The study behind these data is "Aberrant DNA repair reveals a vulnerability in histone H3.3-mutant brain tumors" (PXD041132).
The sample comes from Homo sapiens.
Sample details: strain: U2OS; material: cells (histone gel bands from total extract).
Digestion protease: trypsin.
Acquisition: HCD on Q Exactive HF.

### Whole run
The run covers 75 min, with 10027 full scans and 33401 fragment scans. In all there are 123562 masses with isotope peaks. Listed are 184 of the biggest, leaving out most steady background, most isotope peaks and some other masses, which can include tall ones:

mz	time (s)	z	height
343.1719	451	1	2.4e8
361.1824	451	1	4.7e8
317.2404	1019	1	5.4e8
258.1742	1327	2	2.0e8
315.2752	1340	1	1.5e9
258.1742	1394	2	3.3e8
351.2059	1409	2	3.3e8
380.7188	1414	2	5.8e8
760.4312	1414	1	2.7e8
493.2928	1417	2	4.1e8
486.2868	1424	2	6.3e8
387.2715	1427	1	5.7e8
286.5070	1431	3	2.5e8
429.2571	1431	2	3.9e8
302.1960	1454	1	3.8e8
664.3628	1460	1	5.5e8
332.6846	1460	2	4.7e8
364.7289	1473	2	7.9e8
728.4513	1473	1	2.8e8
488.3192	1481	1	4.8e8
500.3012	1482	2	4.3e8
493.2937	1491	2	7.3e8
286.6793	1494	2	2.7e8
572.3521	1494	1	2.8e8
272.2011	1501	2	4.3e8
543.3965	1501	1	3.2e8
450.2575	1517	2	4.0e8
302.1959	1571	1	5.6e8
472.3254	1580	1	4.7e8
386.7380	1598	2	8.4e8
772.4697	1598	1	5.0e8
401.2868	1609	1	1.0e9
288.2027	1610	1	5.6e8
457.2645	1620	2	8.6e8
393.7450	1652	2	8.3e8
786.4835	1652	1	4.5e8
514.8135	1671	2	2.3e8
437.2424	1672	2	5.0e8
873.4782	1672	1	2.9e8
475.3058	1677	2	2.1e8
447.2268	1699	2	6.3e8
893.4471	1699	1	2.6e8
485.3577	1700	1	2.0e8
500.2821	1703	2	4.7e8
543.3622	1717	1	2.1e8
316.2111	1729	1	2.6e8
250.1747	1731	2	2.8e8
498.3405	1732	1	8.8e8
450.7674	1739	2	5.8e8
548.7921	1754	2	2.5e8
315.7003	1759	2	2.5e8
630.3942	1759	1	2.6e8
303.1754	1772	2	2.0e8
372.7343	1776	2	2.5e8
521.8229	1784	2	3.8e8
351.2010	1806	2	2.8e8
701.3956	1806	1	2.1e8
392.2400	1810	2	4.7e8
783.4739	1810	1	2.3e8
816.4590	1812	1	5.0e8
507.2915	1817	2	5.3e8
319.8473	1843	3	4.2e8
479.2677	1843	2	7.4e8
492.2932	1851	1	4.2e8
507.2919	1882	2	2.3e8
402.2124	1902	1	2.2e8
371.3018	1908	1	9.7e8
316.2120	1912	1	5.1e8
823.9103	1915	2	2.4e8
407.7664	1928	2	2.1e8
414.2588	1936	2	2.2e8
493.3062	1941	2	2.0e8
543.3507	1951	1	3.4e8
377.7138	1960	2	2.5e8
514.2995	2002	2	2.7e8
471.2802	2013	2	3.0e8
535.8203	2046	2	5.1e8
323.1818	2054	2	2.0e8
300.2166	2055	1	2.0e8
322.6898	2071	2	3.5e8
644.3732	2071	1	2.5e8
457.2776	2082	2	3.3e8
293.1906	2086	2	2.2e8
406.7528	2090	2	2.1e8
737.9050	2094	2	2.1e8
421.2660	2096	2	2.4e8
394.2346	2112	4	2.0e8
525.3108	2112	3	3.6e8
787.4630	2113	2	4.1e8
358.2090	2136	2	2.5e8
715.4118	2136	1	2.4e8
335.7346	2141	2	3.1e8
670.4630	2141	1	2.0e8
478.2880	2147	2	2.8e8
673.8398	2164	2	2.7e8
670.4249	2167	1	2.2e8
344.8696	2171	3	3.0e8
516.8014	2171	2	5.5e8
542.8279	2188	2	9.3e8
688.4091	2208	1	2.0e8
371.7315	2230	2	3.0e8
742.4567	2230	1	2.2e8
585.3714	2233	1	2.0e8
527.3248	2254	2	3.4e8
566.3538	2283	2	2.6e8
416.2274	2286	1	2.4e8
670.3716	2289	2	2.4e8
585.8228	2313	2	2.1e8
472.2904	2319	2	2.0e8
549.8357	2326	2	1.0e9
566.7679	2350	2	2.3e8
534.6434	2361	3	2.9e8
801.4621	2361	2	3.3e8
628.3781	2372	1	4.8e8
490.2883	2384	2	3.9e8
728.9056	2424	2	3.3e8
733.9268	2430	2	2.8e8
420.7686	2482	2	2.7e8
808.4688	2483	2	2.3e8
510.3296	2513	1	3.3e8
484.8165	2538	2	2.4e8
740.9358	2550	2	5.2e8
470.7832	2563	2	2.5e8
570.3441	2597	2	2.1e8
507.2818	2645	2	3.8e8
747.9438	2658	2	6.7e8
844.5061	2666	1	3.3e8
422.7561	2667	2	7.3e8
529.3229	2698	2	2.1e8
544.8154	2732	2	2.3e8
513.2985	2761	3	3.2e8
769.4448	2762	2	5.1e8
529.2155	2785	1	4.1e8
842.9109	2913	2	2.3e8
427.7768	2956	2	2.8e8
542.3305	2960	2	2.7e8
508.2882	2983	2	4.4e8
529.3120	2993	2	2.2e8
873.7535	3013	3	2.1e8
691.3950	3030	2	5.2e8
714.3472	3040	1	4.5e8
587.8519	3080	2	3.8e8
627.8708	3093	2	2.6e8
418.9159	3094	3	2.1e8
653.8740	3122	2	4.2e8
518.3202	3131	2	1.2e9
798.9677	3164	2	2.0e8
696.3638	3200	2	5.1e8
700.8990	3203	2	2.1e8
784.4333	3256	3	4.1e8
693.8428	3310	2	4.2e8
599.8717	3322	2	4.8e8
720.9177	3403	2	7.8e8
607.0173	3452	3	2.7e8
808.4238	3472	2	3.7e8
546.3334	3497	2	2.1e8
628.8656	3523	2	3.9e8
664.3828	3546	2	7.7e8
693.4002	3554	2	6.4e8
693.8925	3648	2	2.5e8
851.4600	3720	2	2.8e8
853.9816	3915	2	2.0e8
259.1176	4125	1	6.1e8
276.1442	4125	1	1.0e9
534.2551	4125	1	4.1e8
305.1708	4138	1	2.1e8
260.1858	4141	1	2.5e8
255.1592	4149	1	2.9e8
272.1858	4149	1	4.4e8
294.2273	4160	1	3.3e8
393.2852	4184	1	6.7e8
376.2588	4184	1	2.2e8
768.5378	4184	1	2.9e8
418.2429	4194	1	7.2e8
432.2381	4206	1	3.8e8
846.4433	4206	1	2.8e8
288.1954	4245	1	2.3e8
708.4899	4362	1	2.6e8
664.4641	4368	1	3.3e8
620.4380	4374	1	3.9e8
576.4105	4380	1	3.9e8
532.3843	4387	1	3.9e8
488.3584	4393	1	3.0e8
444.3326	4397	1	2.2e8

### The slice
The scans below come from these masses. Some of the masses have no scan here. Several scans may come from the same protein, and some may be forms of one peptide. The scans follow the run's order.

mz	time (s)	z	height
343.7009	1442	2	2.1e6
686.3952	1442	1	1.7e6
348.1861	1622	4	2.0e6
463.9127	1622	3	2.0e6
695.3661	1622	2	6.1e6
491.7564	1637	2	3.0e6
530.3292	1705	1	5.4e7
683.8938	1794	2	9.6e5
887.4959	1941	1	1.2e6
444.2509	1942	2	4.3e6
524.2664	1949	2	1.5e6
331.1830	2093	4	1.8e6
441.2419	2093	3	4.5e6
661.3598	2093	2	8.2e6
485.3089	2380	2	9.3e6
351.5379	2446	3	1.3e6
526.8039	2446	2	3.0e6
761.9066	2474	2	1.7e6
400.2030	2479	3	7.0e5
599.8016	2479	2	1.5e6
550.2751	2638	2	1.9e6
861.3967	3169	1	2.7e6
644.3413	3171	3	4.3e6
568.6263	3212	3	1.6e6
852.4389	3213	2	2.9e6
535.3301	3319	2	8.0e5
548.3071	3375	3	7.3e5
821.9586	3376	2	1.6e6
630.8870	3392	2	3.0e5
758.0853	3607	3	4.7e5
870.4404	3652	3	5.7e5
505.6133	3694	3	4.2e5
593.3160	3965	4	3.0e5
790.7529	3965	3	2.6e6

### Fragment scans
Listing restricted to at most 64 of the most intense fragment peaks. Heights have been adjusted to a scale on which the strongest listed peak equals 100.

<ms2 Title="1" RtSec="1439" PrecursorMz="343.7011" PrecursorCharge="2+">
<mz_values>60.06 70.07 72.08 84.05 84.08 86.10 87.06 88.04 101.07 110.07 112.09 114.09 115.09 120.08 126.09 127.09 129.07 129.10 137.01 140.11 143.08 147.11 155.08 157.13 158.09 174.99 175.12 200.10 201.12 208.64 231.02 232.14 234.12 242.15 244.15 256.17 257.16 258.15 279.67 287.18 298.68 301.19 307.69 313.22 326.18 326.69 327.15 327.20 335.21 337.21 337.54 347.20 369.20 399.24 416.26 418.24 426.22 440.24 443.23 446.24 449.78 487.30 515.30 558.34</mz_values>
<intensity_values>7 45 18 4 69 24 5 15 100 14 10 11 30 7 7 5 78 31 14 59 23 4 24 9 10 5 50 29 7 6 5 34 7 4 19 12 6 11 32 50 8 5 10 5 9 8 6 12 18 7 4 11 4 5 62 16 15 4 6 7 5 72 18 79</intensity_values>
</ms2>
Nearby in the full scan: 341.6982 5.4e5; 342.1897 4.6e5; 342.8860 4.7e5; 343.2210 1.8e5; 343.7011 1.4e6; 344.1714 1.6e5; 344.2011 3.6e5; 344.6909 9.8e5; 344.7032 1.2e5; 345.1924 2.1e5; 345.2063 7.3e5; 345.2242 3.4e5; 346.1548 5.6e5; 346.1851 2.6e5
Proposed sequence: GAAAK[+56.0262]GR [high, 90%]
Assigned peaks: a2 at 101.07, y5 at 558.34, b2 at 129.07, y4 at 487.30, y3 at 416.26, y1 at 175.12, y2 at 232.14, y5++ at 279.67, internal AA-CO at 115.09, b3 at 200.10, internal AA at 143.08, y4++ at 244.15, internal AK[+56.0262] at 256.17, imm. R-NH3 at 112.09, y1-NH3 at 158.09, y3-NH3 at 399.24, internal K[+56.0262]G at 242.15

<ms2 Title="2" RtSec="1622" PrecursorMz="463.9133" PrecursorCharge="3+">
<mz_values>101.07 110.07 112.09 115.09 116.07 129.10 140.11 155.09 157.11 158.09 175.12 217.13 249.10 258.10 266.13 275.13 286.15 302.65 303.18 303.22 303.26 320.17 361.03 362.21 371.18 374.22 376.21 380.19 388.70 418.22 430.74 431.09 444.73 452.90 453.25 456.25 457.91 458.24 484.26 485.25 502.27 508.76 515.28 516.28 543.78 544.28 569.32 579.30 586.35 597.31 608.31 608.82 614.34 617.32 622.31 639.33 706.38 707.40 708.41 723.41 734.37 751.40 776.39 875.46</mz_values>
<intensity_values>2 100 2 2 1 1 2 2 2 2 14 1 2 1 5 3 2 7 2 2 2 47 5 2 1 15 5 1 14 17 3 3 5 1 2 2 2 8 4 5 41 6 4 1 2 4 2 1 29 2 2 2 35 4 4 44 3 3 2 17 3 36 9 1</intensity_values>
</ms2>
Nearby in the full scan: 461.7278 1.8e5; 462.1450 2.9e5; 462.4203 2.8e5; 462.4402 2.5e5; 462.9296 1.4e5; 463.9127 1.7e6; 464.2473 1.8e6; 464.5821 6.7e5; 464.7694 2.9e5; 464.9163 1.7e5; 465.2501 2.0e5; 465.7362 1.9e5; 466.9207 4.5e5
Proposed sequence: RFGGPVHHQAQR [very high, 99%]
Assigned peaks: imm. H at 110.07, y5++ at 320.17, y5 at 639.33, y4 at 502.27, b7 at 751.40, b6 at 614.34, a6 at 586.35, a7 at 723.41, b4 at 418.22, y3 at 374.22, y6++ at 388.70, y1 at 175.12, y6 at 776.39, p-NH3+++ at 458.24, b9++ at 508.76, b7++ at 376.21, b8++ at 444.73, y4-NH3 at 485.25, internal HQ at 266.13, y11++ at 617.32, y4-H2O at 484.26, y5-NH3 at 622.31, b10++ at 544.28, b7-NH3 at 734.37, internal HH at 275.13, imm. R-NH3 at 112.09, b6-NH3 at 597.31, y1-NH3 at 158.09, y10++ at 543.78, y1-H2O at 157.11, y2 at 303.18, imm. Q at 101.07, b11++ M+1 at 608.82, y2-NH3 at 286.15, p-H2O+++ at 457.91, b11++ at 608.31, y6-NH3++ at 380.19, y7 at 875.46

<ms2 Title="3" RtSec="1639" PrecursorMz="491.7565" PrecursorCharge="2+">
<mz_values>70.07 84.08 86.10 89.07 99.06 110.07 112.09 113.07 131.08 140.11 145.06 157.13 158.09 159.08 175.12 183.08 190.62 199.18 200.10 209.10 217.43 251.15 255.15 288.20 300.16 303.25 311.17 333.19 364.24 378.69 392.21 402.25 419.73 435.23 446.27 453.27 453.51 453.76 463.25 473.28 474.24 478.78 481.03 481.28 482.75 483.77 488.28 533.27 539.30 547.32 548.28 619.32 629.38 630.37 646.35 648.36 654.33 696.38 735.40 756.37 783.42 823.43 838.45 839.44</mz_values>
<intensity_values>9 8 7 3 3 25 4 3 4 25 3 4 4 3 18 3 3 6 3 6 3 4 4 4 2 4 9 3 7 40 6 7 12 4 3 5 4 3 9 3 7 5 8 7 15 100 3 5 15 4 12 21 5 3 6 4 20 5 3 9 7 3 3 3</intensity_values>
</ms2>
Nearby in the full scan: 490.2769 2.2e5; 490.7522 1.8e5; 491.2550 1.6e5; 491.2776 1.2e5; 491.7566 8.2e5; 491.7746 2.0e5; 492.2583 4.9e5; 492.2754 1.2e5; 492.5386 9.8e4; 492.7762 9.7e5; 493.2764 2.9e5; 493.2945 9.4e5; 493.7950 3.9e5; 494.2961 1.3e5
Proposed sequence: GSK[+56.0262]DHNIR [high, 90%]
Assigned peaks: imm. H at 110.07, y5 at 654.33, y1 at 175.12, y4 at 539.30, p-H2O++ at 482.75, y6++ at 419.73, b3-H2O at 311.17, y7++ at 463.25, imm. L/I at 86.10, y3 at 402.25, y2 at 288.20, imm. R-NH3 at 112.09, y1-NH3 at 158.09, b2 at 145.06, y6 at 838.45

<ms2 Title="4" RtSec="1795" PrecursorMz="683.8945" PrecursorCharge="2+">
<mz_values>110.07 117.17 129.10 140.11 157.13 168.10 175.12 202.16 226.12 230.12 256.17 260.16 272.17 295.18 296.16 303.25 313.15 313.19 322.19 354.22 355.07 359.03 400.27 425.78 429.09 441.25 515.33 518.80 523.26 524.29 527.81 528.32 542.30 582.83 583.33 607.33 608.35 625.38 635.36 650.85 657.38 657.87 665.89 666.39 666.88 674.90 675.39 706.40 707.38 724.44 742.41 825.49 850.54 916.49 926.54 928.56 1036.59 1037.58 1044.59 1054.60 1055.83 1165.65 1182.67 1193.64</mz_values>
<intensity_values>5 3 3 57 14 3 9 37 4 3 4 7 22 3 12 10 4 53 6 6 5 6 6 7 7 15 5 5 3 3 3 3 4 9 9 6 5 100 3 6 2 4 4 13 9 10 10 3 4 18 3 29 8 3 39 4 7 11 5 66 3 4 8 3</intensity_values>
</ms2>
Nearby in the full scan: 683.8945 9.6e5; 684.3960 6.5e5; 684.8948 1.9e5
Proposed sequence: K[+56.0262]QQTTVPQKPR [high, 90%]
Assigned peaks: y5 at 625.38, y9 at 1054.60, b2 at 313.19, y8 at 926.54, y7 at 825.49, y2 at 272.17, y6 at 724.44, b3 at 441.25, a1 at 157.13, b2-NH3 at 296.16, y9-NH3 at 1037.58, p-NH3++ at 675.39, y1 at 175.12, y10-NH3++ at 583.33, y10-H2O++ at 582.83, y10 at 1182.67, y9-H2O at 1036.59, y3 at 400.27, y6-NH3++ at 354.22, y5-NH3 at 608.35, y9-H2O++ at 518.80, b4 at 542.30, y10-NH3 at 1165.65, internal PQ at 226.12, b6 at 742.41, b4-H2O at 524.29, y9++ at 527.81, y4 at 528.32, b2-H2O at 295.18, internal QT at 230.12

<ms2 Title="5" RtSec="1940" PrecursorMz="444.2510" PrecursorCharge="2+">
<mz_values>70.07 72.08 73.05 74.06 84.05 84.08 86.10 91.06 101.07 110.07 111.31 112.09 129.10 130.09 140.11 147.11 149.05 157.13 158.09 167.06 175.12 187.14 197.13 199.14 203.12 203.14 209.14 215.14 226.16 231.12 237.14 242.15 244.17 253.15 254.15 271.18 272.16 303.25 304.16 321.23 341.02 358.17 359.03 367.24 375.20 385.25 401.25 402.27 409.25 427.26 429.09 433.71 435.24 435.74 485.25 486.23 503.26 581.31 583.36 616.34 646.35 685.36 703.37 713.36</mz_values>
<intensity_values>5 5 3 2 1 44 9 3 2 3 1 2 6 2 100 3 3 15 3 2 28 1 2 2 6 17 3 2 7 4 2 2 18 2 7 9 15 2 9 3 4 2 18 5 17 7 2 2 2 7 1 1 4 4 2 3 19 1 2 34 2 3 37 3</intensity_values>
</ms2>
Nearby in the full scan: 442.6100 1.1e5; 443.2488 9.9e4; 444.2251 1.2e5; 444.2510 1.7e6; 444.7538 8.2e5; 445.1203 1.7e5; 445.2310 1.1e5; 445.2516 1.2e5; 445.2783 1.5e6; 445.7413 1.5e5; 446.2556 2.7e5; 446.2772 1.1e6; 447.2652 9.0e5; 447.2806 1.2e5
Proposed sequence: K[+56.0262]SLQAER [high, 85%]
Assigned peaks: y6 at 703.37, y5 at 616.34, y1 at 175.12, y4 at 503.26, a2 at 244.17, y3 at 375.20, b2 at 272.16, a1 at 157.13, y2 at 304.16, imm. L/I at 86.10, b3 at 385.25, b2-H2O at 254.15, b3-H2O at 367.24, p-H2O++ M+1 at 435.74, p-H2O++ at 435.24, y4-NH3 at 486.23, y1-NH3 at 158.09, y6-H2O at 685.36, y4-H2O at 485.25, imm. R-NH3 at 112.09, y3-NH3 at 358.17, imm. Q at 101.07, internal LQ at 242.15, imm. E-H2O at 84.05

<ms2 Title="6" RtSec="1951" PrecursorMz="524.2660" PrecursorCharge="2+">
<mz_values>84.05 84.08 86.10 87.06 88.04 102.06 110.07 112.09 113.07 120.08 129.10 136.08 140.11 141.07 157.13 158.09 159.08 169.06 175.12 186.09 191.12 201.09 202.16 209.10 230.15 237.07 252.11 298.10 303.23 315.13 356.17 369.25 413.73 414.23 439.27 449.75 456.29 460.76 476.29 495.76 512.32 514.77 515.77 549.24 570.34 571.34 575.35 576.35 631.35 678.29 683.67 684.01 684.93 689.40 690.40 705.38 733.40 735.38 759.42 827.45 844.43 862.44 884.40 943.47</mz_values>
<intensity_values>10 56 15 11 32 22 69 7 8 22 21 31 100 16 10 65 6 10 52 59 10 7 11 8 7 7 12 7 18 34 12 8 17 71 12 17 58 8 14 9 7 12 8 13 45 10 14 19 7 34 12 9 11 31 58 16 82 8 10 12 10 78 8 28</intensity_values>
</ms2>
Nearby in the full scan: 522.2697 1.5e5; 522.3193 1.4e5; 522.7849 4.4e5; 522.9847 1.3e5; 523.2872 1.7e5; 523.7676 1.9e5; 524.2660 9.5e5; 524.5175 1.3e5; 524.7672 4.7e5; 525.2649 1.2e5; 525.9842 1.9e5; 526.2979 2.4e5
Proposed sequence: NAEYNPK[+56.0262]R [high, 90%]
Assigned peaks: y5 at 733.40, y6 at 862.44, a2 at 158.09, b2 at 186.09, y3 at 456.29, y1 at 175.12, y4 at 570.34, b3 at 315.13, imm. Y at 136.08, imm. E at 102.06, y3-NH3 at 439.27, a1 at 87.06, b2-NH3 at 169.06, imm. E-H2O at 84.05, y6-H2O at 844.43, b3-NH3 at 298.10, imm. R-NH3 at 112.09

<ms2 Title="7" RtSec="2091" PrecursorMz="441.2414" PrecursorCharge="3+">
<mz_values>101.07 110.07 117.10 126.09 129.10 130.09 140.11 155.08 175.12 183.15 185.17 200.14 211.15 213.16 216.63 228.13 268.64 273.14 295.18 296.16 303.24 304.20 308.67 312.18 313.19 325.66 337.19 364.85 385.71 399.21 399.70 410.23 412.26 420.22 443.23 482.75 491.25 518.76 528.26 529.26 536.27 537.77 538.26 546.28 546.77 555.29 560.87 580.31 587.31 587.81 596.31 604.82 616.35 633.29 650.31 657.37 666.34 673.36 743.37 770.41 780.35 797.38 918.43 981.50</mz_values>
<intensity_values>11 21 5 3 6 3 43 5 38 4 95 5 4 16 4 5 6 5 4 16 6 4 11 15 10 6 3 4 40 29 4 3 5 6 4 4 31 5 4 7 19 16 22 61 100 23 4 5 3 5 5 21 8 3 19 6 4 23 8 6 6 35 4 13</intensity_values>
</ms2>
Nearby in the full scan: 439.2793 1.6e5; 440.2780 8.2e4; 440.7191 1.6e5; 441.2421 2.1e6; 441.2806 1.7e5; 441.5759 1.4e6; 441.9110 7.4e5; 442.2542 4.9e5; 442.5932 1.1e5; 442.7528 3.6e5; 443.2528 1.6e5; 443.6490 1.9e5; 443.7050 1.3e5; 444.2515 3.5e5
Proposed sequence: LVQK[+56.0262]FNHSHR [high, 90%]
Assigned peaks: y8-NH3++ at 546.77, a2 at 185.17, y8-H2O++ at 546.28, y1 at 175.12, y6 at 797.38, y7++ at 491.25, y3 at 399.21, y8++ at 555.29, imm. H at 110.07, y9++ at 604.82, y5 at 650.31, y4 at 536.27, b2 at 213.16, y2 at 312.18, y7 at 981.50, imm. Q at 101.07, internal QK[+56.0262] at 313.19, y4++ at 268.64, y6-NH3 at 780.35, y5++ at 325.66, internal VQ at 228.13, internal VQ-CO at 200.14, internal VQK[+56.0262] at 412.26, y5-NH3 at 633.29

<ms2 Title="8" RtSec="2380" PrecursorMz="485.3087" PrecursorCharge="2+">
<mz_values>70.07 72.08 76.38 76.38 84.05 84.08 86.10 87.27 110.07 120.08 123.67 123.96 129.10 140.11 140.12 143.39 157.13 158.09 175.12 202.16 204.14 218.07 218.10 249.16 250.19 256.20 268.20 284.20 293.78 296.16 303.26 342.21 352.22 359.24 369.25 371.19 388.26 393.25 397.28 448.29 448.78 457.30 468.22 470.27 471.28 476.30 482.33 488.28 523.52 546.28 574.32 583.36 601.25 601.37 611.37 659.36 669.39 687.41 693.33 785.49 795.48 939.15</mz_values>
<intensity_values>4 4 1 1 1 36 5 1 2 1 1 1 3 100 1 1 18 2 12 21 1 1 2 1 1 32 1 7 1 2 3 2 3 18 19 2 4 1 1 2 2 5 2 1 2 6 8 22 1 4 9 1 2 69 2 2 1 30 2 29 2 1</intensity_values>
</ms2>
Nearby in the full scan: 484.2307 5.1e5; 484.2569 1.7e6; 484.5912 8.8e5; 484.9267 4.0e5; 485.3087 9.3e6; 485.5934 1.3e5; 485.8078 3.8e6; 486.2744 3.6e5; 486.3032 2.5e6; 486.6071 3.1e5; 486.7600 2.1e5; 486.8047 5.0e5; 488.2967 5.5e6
Proposed sequence: K[+56.0262]K[+56.0262]LEALR [high, 90%]
Assigned peaks: y5 at 601.37, y6 at 785.49, y4 at 488.28, b2 at 369.25, a1 at 157.13, y3 at 359.24, y1 at 175.12, b3 at 482.33, p-H2O++ at 476.30, imm. L/I at 86.10, b2-NH3 at 352.22, y3-NH3 at 342.21, y1-NH3 at 158.09, b4 at 611.37, y6++ at 393.25, y5-H2O at 583.36, imm. E-H2O at 84.05, y4-H2O at 470.27

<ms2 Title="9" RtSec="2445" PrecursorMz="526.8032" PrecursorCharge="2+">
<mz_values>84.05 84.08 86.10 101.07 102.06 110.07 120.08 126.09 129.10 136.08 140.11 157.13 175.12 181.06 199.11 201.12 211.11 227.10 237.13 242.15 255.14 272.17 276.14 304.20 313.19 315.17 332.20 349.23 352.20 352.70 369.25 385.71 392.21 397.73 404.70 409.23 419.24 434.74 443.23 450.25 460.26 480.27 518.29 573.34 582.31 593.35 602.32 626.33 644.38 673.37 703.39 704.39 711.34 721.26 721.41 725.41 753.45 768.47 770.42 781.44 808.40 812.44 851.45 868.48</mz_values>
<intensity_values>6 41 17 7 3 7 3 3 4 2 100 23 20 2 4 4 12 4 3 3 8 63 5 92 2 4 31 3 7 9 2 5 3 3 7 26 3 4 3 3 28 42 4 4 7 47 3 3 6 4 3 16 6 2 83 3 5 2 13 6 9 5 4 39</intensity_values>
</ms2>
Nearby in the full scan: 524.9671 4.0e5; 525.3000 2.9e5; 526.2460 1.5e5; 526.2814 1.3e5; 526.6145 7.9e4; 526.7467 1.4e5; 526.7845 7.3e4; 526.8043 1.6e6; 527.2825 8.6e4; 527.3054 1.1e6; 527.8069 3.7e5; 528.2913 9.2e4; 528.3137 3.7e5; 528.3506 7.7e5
Proposed sequence: K[+56.0262]FQLAHPR [moderate, 75%] or [+56.0262]-KFQLAHPR [very low, 15%]
These differ only in where the modification sits.
Assigned peaks, assuming the first: a2 at 304.20, y6 at 721.41, y2 at 272.17, y5 at 593.35, y4 at 480.27, y7 at 868.48, b2 at 332.20, b3 at 460.26, y3 at 409.23, a1 at 157.13, y1 at 175.12, imm. L/I at 86.10, y6-NH3 at 704.39, y6-NH3++ at 352.70, y2-NH3 at 255.14, imm. H at 110.07, imm. Q at 101.07, b6 at 781.44, imm. Q-NH3 at 84.05, b5 at 644.38, internal FQ at 276.14, y7++ at 434.74, y7-NH3 at 851.45, b4 at 573.34, b2-NH3 at 315.17, p-NH3++ at 518.29, imm. F at 120.08, internal LAHP at 419.24, internal QLAH at 450.25, b3-NH3 at 443.23, internal QL at 242.15, y3-NH3 at 392.21, internal QLA at 313.19

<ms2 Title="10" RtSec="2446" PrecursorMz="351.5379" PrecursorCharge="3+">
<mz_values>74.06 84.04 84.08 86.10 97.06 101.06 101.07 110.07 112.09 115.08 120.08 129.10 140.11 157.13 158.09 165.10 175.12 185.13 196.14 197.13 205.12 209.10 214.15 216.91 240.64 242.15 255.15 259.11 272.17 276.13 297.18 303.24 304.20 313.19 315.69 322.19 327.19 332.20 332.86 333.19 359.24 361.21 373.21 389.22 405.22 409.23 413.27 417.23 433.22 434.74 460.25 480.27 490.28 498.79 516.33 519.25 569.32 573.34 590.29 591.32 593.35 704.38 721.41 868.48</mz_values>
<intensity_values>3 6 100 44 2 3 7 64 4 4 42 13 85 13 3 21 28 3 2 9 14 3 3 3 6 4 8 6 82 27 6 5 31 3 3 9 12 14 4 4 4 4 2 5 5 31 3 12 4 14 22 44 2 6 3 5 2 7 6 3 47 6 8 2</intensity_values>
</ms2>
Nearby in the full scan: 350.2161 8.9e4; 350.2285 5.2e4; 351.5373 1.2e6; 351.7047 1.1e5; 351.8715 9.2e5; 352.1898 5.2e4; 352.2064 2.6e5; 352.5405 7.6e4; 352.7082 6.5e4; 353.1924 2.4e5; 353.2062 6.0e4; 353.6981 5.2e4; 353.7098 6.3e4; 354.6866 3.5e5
Proposed sequence: K[+56.0262]FQLAHPR [high, 85%]
Assigned peaks: y2 at 272.17, imm. H at 110.07, y5 at 593.35, y4 at 480.27, imm. L/I at 86.10, imm. F at 120.08, y3 at 409.23, a2 at 304.20, y1 at 175.12, internal FQ at 276.13, b3 at 460.25, y3++ at 205.12, b2 at 332.20, y7++ at 434.74, a1 at 157.13, internal LAH at 322.19, y6 at 721.41, y2-NH3 at 255.15, b4 at 573.34, imm. Q at 101.07, y6-NH3 at 704.38, y4++ at 240.64, imm. Q-NH3 at 84.04, y5++ at 297.18, internal FQL at 389.22, internal QL at 242.15, imm. R-NH3 at 112.09, y6++ at 361.21, internal QL-CO at 214.15, internal LA at 185.13, internal AH at 209.10, y1-NH3 at 158.09, internal QLA at 313.19, y7 at 868.48

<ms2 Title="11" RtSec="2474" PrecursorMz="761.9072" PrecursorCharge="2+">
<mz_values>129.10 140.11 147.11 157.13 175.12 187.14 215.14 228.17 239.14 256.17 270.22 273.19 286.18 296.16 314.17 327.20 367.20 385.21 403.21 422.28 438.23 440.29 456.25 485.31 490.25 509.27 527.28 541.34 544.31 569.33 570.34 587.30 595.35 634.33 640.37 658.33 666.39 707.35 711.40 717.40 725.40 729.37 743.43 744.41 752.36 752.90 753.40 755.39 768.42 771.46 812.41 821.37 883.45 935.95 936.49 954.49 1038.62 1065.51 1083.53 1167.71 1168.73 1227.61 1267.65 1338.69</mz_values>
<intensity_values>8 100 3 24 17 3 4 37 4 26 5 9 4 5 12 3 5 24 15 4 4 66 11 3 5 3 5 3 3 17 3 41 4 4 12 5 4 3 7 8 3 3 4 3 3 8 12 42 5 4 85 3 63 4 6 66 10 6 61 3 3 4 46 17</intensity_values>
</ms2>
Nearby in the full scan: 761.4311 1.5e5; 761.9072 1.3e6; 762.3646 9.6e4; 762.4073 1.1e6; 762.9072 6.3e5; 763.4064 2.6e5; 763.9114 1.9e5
Proposed sequence: K[+56.0262]AK[+56.0262]EAAGPAPSPMR [high, 90%]
Assigned peaks: y8 at 812.41, b3 at 440.29, y10 at 954.49, y9 at 883.45, y11 at 1083.53, y12 at 1267.65, y7 at 755.39, y5 at 587.30, a2 at 228.17, b2 at 256.17, a1 at 157.13, internal AK[+56.0262]E at 385.21, y13 at 1338.69, b4 at 569.33, y1 at 175.12, y3 at 403.21, p-NH3++ at 753.40, internal K[+56.0262]E at 314.17, b5 at 640.37, internal AK[+56.0262]EA at 456.25, p-H2O++ at 752.90, b6 at 711.40, y11-H2O at 1065.51, y6 at 658.33, b7 at 768.42, y4 at 490.25, internal AK[+56.0262]E-H2O at 367.20, internal K[+56.0262]E-H2O at 296.16, b2-NH3 at 239.14, b3-H2O at 422.28, internal K[+56.0262]E-CO at 286.18, y12++ at 634.33, a4 at 541.34

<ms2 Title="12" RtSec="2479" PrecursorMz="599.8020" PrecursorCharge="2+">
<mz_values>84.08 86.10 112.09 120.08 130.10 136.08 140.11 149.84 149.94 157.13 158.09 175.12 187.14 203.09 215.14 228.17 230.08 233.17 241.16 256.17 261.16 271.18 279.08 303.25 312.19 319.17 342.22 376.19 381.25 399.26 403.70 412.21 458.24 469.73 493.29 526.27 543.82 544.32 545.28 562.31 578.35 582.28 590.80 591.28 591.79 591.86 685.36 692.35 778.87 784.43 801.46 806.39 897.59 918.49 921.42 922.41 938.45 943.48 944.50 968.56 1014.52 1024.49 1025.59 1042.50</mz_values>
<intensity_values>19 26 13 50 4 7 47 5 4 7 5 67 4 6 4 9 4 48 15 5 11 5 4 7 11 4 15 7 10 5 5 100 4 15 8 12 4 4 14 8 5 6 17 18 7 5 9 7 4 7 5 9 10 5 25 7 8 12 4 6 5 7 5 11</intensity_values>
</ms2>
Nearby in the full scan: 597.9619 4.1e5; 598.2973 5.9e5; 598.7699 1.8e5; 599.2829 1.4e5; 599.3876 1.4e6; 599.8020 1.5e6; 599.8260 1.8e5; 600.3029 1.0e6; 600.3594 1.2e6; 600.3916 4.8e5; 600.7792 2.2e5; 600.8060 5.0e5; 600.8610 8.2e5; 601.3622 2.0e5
Proposed sequence: FLDNFSSGRR [very high, 99%]
Assigned peaks: y7++ at 412.21, y1 at 175.12, imm. F at 120.08, a2 at 233.17, imm. L/I at 86.10, y8-NH3 at 921.42, p-H2O++ at 590.80, y8++ at 469.73, y5-NH3 at 545.28, imm. R-NH3 at 112.09, y9++ at 526.27, b2 at 261.16, y7-NH3 at 806.39, y5 at 562.31, y8 at 938.45, b3 at 376.19, y6-NH3 at 692.35, b9 at 1024.49, y1-NH3 at 158.09, y7-NH3++ at 403.70, y4-NH3 at 458.24, internal DN at 230.08

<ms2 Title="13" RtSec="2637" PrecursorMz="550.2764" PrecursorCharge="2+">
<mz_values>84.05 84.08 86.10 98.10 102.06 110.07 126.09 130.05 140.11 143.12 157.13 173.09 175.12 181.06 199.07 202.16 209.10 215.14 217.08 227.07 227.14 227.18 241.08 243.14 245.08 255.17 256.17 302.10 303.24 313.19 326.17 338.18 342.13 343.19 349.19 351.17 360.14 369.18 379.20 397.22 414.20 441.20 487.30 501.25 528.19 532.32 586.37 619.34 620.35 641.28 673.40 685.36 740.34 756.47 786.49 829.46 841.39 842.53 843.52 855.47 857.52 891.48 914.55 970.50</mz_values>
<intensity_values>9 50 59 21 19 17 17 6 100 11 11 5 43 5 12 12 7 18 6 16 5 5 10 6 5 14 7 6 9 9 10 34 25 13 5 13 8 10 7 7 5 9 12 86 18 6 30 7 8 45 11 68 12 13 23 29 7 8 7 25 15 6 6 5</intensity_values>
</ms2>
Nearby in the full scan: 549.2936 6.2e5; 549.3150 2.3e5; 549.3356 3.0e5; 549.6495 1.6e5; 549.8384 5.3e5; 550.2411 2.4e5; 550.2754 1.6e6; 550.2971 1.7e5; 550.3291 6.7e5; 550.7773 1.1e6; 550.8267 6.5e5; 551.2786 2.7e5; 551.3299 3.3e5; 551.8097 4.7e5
Proposed sequence: EDGLK[+56.0262]YYR [high, 90%]
Assigned peaks: y3 at 501.25, imm. L/I at 86.10, y1 at 175.12, y2 at 338.18, y6 at 855.47, a1 at 102.06, b2-H2O at 227.07, y4++ at 343.19, imm. E-H2O at 84.05, a2 at 217.08, b3 at 302.10, b2 at 245.08, y7 at 970.50

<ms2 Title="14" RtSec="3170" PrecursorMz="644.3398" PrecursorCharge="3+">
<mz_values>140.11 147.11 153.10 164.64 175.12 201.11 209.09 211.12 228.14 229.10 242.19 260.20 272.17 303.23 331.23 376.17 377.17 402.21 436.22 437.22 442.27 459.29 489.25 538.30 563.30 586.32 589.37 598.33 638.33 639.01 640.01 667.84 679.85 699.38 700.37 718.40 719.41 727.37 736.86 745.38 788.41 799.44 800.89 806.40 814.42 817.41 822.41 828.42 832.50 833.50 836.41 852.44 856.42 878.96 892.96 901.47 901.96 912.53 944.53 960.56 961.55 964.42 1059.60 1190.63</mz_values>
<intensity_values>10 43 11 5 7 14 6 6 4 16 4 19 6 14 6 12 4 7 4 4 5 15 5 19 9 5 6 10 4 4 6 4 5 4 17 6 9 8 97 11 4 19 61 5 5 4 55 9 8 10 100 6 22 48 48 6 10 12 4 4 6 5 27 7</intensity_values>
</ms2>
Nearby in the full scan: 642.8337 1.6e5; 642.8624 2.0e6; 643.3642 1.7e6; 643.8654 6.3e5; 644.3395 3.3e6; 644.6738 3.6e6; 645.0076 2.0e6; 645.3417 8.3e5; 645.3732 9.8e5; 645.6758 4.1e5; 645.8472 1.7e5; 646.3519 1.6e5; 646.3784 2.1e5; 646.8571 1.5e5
Proposed sequence: ARQLEEELRTMDQALK [very high, 99%]
Assigned peaks: b14++ at 836.41, b12++ at 736.86, b13++ at 800.89, b15++ at 892.96, y1 at 147.11, b7 at 856.42, y2 at 260.20, y9++ at 538.30, y4 at 459.29, b5 at 598.33, b9++ at 563.30, b6 at 727.37, y3 at 331.23, y14++ at 852.44, b2-NH3 at 211.12, y4-NH3 at 442.27, y7 at 806.40, y13++ at 788.41, a6 at 699.38, y2-H2O at 242.19, p-H2O+++ at 638.33

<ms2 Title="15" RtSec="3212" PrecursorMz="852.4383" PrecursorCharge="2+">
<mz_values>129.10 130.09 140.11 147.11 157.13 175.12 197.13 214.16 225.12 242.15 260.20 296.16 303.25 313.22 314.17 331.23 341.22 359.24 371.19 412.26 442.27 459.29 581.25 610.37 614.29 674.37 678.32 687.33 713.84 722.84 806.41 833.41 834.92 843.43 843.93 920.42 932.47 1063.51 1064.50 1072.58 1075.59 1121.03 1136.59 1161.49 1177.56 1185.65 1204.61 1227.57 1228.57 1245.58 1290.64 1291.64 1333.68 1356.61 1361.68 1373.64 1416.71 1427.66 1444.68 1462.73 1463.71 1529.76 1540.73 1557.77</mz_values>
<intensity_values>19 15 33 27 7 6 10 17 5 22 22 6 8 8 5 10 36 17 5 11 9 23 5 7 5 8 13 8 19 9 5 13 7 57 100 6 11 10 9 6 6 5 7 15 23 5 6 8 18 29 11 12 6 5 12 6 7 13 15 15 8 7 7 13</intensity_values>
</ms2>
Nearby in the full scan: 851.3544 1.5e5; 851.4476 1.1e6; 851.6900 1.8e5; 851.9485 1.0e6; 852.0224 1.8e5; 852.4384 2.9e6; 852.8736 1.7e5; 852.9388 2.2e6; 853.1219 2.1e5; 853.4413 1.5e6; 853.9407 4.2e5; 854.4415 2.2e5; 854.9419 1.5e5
Relative to scan 14, this peptide measures about 227.14 Da lighter. Shared peaks include that scan's y1, y2, y3, y4 and y7. Shifted by that mass, divided by the ion's charge: that scan's b5 to 371.19 (b3 here), b13++ to 687.33 (b11++ here), b14++ to 722.84 (b12++ here).
Proposed sequence: QLEEELRTMDQALK [very high, 99%]
Assigned peaks: p-NH3++ at 843.93, p-H2O++ at 843.43, b10 at 1245.58, y1 at 147.11, y4 at 459.29, b2 at 242.15, y2 at 260.20, b12-H2O++ at 713.84, y1-H2O at 129.10, b10-NH3 at 1228.57, a2 at 214.16, y12 at 1462.73, b12 at 1444.68, y1-NH3 at 130.09, b11-H2O++ at 678.32, b12-NH3 at 1427.66, b13 at 1557.77, y3 at 331.23, b12++ at 722.84, y4-NH3 at 442.27, b11++ at 687.33, y3-H2O at 313.22, b10-H2O at 1227.57, b13-NH3 at 1540.73, a13 at 1529.76, b11 at 1373.64, y9 at 1075.59, y11 at 1333.68, b2-NH3 at 225.12, b11-NH3 at 1356.61, b10-H2O++ at 614.29, b3 at 371.19, y7 at 806.41

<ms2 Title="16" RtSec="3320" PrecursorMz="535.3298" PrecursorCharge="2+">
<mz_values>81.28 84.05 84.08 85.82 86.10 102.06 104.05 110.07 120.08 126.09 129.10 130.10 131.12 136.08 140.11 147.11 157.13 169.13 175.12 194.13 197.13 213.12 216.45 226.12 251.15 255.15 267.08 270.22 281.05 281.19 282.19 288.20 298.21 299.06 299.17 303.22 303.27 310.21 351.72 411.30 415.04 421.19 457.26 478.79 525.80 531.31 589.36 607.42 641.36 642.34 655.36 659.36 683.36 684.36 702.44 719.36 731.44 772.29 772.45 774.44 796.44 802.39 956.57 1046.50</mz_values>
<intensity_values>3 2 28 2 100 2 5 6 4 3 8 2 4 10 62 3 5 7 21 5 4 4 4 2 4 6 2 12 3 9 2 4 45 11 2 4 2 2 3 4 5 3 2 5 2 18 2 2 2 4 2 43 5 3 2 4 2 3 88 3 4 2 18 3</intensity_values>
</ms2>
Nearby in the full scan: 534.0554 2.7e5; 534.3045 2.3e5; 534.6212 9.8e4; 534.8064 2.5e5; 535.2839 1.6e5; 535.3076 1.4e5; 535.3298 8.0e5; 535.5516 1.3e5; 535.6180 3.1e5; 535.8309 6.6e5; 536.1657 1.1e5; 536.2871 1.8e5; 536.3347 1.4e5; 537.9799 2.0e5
Proposed sequence: IK[+56.0262]IQGWIR [high, 90%]
Assigned peaks: imm. L/I at 86.10, y6 at 772.45, b2 at 298.21, y5 at 659.36, y1 at 175.12, y4 at 531.31, y7 at 956.57, a2 at 270.22, b2-NH3 at 281.19, y7++ at 478.79, y5-NH3 at 642.34, b3 at 411.30, y2 at 288.20, internal IQG at 299.17, imm. Q-NH3 at 84.05, y3-NH3 at 457.26

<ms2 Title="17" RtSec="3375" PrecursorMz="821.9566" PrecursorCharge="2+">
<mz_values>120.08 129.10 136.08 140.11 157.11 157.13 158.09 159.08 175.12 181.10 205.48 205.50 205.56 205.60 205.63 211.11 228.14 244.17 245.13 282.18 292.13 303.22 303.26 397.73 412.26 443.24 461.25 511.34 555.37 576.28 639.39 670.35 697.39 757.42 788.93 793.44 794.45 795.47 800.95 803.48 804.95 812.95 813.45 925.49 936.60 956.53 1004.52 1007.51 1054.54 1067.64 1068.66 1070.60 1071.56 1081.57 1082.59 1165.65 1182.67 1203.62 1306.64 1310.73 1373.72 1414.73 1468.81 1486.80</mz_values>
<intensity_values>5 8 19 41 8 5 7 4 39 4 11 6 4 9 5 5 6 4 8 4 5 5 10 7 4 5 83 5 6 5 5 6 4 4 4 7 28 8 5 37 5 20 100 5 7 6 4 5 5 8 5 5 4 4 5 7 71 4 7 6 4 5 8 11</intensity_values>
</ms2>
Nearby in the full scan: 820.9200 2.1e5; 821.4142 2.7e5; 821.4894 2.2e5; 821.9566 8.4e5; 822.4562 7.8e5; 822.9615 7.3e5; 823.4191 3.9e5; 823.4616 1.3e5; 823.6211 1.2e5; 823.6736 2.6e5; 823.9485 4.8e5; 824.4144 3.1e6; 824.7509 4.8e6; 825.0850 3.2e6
Proposed sequence: RLGLAQK[+56.0262]LMDQASR [high, 90%]
Assigned peaks: p-NH3++ at 813.45, y4 at 461.25, b10 at 1182.67, y1 at 175.12, p-H2O++ at 812.95, y13 at 1486.80, b13 at 1468.81, y2-NH3 at 245.13, y1-H2O at 157.11, b9 at 1067.64, y1-NH3 at 158.09, b10-NH3 at 1165.65, b8 at 936.60, b11 at 1310.73, y4-H2O at 443.24, b6 at 639.39, b5 at 511.34, y5 at 576.28, y8 at 1004.52, y12 at 1373.72, y10 at 1203.62, internal AS at 159.08, b7++ at 412.26

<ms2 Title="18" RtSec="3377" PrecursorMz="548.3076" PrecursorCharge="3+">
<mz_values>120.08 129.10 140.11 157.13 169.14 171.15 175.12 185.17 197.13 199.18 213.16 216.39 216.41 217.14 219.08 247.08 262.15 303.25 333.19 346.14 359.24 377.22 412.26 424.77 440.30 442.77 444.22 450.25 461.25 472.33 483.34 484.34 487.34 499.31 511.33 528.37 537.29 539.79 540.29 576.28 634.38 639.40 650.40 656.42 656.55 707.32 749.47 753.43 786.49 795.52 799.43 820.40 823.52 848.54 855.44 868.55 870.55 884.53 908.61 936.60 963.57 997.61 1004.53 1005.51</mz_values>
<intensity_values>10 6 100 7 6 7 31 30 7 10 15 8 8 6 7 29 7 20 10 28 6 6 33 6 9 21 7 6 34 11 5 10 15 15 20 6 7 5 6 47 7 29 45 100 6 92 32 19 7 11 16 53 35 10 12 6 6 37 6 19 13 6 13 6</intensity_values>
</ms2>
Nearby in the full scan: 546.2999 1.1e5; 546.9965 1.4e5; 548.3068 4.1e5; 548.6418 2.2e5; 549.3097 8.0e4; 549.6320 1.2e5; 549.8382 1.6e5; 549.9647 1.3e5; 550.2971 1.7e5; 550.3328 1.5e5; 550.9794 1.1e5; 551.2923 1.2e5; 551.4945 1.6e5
The same neutral mass as scan 17, at another charge and at about the same time. Shared peaks include scan 17's b5, b6, b7++, b8, y1, y4, y5 and y8.
Proposed sequence: RLGLAQK[+56.0262]LMDQASR [high, 90%]
Assigned peaks: y6 at 707.32, y7 at 820.40, y5 at 576.28, b7 at 823.52, y4 at 461.25, b7++ at 412.26, y1 at 175.12, b6 at 639.40, b5 at 511.33, b8 at 936.60, y8 at 1004.53, y3 at 333.19, b4 at 440.30, y4-NH3 at 444.22, y2 at 262.15, a8 at 908.61, a5 at 483.34

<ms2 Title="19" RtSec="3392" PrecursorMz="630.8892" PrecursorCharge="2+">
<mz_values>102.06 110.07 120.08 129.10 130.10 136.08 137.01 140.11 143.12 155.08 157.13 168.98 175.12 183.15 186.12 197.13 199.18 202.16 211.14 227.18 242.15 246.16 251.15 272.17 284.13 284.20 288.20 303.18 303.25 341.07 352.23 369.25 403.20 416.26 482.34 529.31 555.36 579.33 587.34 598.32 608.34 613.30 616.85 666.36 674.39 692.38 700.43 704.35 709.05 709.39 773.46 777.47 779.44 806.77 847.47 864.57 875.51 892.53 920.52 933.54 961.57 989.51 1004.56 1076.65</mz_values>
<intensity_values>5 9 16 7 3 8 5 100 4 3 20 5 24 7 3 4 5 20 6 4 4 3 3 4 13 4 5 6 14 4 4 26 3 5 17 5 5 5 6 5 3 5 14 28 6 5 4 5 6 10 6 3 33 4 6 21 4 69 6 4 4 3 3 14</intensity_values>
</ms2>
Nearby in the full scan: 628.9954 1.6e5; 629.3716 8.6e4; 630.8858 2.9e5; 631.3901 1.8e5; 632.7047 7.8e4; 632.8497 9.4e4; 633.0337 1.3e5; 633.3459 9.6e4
Proposed sequence: K[+56.0262]K[+56.0262]LLSYIQR [high, 90%]
Assigned peaks: y7 at 892.53, y6 at 779.44, y5 at 666.36, b2 at 369.25, y1 at 175.12, a1 at 157.13, b3 at 482.34, y8 at 1076.65, imm. Y at 136.08, y2 at 303.18, y4 at 579.33, y3 at 416.26, b2-NH3 at 352.23, y7-NH3 at 875.51

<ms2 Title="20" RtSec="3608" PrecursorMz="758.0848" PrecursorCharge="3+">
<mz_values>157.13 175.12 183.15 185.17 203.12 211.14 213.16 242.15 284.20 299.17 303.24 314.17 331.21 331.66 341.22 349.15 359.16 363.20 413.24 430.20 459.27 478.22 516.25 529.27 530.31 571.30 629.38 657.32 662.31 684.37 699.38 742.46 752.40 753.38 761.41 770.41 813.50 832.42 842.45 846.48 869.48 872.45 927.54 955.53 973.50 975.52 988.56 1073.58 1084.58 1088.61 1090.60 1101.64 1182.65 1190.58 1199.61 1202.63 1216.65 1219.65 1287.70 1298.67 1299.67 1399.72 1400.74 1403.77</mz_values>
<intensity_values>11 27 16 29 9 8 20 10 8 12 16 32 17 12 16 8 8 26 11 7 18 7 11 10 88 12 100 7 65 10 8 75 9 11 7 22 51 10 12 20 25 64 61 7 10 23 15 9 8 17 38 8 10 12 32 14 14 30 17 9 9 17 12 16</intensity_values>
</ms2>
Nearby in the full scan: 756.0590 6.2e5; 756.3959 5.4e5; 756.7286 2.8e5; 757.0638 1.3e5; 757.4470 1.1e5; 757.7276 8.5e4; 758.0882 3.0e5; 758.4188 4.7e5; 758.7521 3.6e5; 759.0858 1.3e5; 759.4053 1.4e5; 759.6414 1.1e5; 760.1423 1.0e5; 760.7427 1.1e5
Proposed sequence: VLQTEQAVK[+56.0262]EYNALVAQGVR [high, 90%]
Assigned peaks: y6 at 629.38, y5 at 530.31, y7 at 742.46, y9 at 927.54, y8 at 813.50, y10 at 1090.60, internal K[+56.0262]E at 314.17, y11 at 1219.65, a2 at 185.17, y1 at 175.12, b8 at 869.48, b7 at 770.41, b2 at 213.16, y4 at 459.27, y3 at 331.21, b3 at 341.22, y12 at 1403.77, y11-NH3 at 1202.63, internal QAV at 299.17, internal VK[+56.0262]E at 413.24, b7-NH3 at 753.38, b10 at 1182.65, internal LQ at 242.15, y10-NH3 at 1073.58, internal QTE at 359.16, b6 at 699.38, internal VK[+56.0262] at 284.20, internal YNA at 349.15, internal TEQA at 430.20

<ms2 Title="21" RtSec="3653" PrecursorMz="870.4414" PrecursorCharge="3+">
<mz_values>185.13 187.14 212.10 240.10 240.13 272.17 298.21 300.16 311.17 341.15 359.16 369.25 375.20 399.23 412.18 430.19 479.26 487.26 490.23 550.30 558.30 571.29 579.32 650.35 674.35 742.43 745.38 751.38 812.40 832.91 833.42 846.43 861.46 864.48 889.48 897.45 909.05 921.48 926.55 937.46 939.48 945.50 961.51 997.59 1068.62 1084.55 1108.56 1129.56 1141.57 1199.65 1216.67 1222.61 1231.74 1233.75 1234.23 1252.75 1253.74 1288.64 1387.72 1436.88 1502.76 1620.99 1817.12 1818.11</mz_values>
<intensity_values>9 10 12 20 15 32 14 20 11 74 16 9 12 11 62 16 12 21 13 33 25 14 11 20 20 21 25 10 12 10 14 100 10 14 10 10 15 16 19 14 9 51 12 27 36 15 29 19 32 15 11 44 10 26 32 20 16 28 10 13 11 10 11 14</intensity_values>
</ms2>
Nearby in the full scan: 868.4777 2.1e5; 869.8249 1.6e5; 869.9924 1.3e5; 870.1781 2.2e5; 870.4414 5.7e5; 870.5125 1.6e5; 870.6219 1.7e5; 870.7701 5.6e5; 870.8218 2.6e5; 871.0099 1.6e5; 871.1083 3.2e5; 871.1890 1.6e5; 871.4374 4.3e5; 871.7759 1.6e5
Proposed sequence: DK[+56.0262]VAGHSLGYGFVNYVTAK[+56.0262]DAER [high, 90%]
Assigned peaks: y7 at 846.43, y8 at 945.50, y10 at 1222.61, b11 at 1141.57, y9 at 1108.56, b12 at 1288.64, y6 at 745.38, b2 at 300.16, y5 at 674.35, b9 at 921.48, b10 at 1084.55, b11++ at 571.29, y4 at 490.23, y3 at 375.20, b3 at 399.23, b13 at 1387.72, b15++ at 832.91, b7 at 751.38

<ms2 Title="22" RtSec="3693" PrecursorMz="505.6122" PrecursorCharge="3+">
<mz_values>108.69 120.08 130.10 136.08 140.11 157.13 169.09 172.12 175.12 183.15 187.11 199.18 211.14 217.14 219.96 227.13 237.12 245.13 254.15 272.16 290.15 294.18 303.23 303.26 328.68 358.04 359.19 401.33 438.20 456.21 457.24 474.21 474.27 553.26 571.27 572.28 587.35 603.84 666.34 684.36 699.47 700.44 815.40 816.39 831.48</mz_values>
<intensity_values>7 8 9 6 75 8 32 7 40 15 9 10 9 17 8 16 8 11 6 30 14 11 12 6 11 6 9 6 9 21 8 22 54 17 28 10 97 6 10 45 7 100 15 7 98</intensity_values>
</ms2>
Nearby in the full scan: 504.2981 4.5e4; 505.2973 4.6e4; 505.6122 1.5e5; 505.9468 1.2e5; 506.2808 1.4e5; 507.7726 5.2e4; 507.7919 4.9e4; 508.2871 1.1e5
Proposed sequence: SK[+56.0262]SDPIMLLK[+56.0262]DR [moderate, 80%]
Assigned peaks: y5 at 700.44, y6 at 831.48, y4 at 587.35, y3 at 474.27, b6 at 684.36, y1 at 175.12, b2 at 272.16, b5 at 571.27, b4-H2O at 456.21, internal IM-CO at 217.14, b5-H2O at 553.26, b7 at 815.40, internal PI-CO at 183.15, y2 at 290.15, internal IM at 245.13, y4++ at 294.18, b6-H2O at 666.34, internal PI at 211.14, b3 at 359.19, y3-NH3 at 457.24, b2-H2O at 254.15

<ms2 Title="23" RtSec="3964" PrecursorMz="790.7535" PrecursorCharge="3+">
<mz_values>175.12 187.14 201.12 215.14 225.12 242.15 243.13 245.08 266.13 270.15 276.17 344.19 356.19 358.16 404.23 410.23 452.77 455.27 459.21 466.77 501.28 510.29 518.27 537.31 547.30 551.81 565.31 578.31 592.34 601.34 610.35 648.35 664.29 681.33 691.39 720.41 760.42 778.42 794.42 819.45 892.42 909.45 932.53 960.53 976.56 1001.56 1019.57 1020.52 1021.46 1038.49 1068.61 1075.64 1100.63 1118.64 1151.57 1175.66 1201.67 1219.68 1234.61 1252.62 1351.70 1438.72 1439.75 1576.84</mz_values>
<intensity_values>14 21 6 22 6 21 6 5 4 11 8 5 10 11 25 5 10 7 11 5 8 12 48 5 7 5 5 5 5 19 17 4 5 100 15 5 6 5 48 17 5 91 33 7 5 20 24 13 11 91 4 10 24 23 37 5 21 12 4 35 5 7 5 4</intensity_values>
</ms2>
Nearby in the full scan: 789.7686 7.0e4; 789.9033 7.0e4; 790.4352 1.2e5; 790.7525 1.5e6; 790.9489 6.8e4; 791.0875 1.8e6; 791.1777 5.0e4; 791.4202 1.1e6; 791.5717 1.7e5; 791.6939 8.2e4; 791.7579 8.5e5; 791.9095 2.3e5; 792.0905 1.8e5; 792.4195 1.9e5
Proposed sequence: GK[+56.0262]NVVHQLSVTLEDLYNGATR [high, 90%]
Assigned peaks: y6 at 681.33, y8 at 909.45, y9 at 1038.49, y7 at 794.42, y5 at 518.27, y10 at 1151.57, y11 at 1252.62, b8 at 932.53, y4 at 404.23, b10-H2O at 1100.63, b9 at 1019.57, b10 at 1118.64, internal TL at 215.14, internal TL-CO at 187.14, b11-H2O at 1201.67, b2 at 242.15, b9-H2O at 1001.56, b11-H2O++ at 601.34, b7 at 819.45, b11++ at 610.35, b6 at 691.39, y1 at 175.12, b9++ at 510.29, b11 at 1219.68, internal TLED at 459.21, y9-NH3 at 1021.46, internal LED at 358.16, b3 at 356.19, y2 at 276.17, b9-H2O++ at 501.28, y13 at 1438.72, internal LE at 243.13, internal LS at 201.12, b2-NH3 at 225.12, b8++ at 466.77, y8-NH3 at 892.42, internal ED at 245.08, b7++ at 410.23, y12 at 1351.70, y11-H2O at 1234.61, internal HQ at 266.13, b14 at 1576.84

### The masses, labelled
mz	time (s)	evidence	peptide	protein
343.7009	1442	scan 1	GAAAK[+56.0262]GR	POLDIP3
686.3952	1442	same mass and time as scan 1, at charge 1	GAAAK[+56.0262]GR	POLDIP3
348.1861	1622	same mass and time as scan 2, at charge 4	RFGGPVHHQAQR	ELAVL1
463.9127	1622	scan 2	RFGGPVHHQAQR	ELAVL1
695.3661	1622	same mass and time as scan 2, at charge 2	RFGGPVHHQAQR	ELAVL1
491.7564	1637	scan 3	GSK[+56.0262]DHNIR	PRKDC
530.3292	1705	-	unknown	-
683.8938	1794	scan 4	K[+56.0262]QQTTVPQKPR	POLDIP3
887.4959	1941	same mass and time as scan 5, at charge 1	K[+56.0262]SLQAER	RARS1
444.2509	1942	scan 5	K[+56.0262]SLQAER	RARS1
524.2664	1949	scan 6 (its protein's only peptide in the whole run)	NAEYNPK[+56.0262]R	TBP (or a close relative) (rests on one peptide)
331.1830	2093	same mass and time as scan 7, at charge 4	LVQK[+56.0262]FNHSHR	NSFL1C
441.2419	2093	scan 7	LVQK[+56.0262]FNHSHR	NSFL1C
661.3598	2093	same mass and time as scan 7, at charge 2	LVQK[+56.0262]FNHSHR	NSFL1C
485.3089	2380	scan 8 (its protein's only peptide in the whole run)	K[+56.0262]K[+56.0262]LEALR	SAMD9L (rests on one peptide)
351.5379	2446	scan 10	K[+56.0262]FQLAHPR	PRR11
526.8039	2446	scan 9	K[+56.0262]FQLAHPR (site uncertain)	PRR11
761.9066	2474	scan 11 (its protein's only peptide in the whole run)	K[+56.0262]AK[+56.0262]EAAGPAPSPMR	CDC20 (rests on one peptide)
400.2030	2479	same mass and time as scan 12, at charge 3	FLDNFSSGRR	PPCS
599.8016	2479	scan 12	FLDNFSSGRR	PPCS
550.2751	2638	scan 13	EDGLK[+56.0262]YYR	PDHA1
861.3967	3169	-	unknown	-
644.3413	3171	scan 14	ARQLEEELRTMDQALK	TPM2 (or a close relative)
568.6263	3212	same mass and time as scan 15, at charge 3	QLEEELRTMDQALK	TPM2 (or a close relative)
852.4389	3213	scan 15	QLEEELRTMDQALK	TPM2 (or a close relative)
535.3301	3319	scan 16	IK[+56.0262]IQGWIR	NARS2
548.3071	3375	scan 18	RLGLAQK[+56.0262]LMDQASR	NAA10 (or a close relative)
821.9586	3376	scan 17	RLGLAQK[+56.0262]LMDQASR	NAA10 (or a close relative)
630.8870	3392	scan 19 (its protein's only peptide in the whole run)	K[+56.0262]K[+56.0262]LLSYIQR	SAMHD1 (rests on one peptide)
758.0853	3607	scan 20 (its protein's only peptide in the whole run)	VLQTEQAVK[+56.0262]EYNALVAQGVR	AAMDC (rests on one peptide)
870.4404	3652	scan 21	DK[+56.0262]VAGHSLGYGFVNYVTAK[+56.0262]DAER	ELAVL1
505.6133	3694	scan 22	SK[+56.0262]SDPIMLLK[+56.0262]DR (uncertain)	PDHA1, if the peptide is right
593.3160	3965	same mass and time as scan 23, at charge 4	GK[+56.0262]NVVHQLSVTLEDLYNGATR	DNAJA1
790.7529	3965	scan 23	GK[+56.0262]NVVHQLSVTLEDLYNGATR	DNAJA1

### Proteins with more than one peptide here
- Scans 1 and 4: 2 peptides of Polymerase delta-interacting protein 3 (POLDIP3, Q9BY77). These scans cover residues 14-20 and 102-112 of its 421 residues.
- Scans 2 and 21: 2 peptides of ELAV-like protein 1 (ELAVL1, Q15717). These scans cover residues 54-76 and 206-217 of its 326 residues.
- Scans 14 and 15: 2 peptides of Isoform 2 of Tropomyosin beta chain (TPM2, P07951-2). These scans cover residues 190-205 of its 284 residues. Each could also come from a close relative.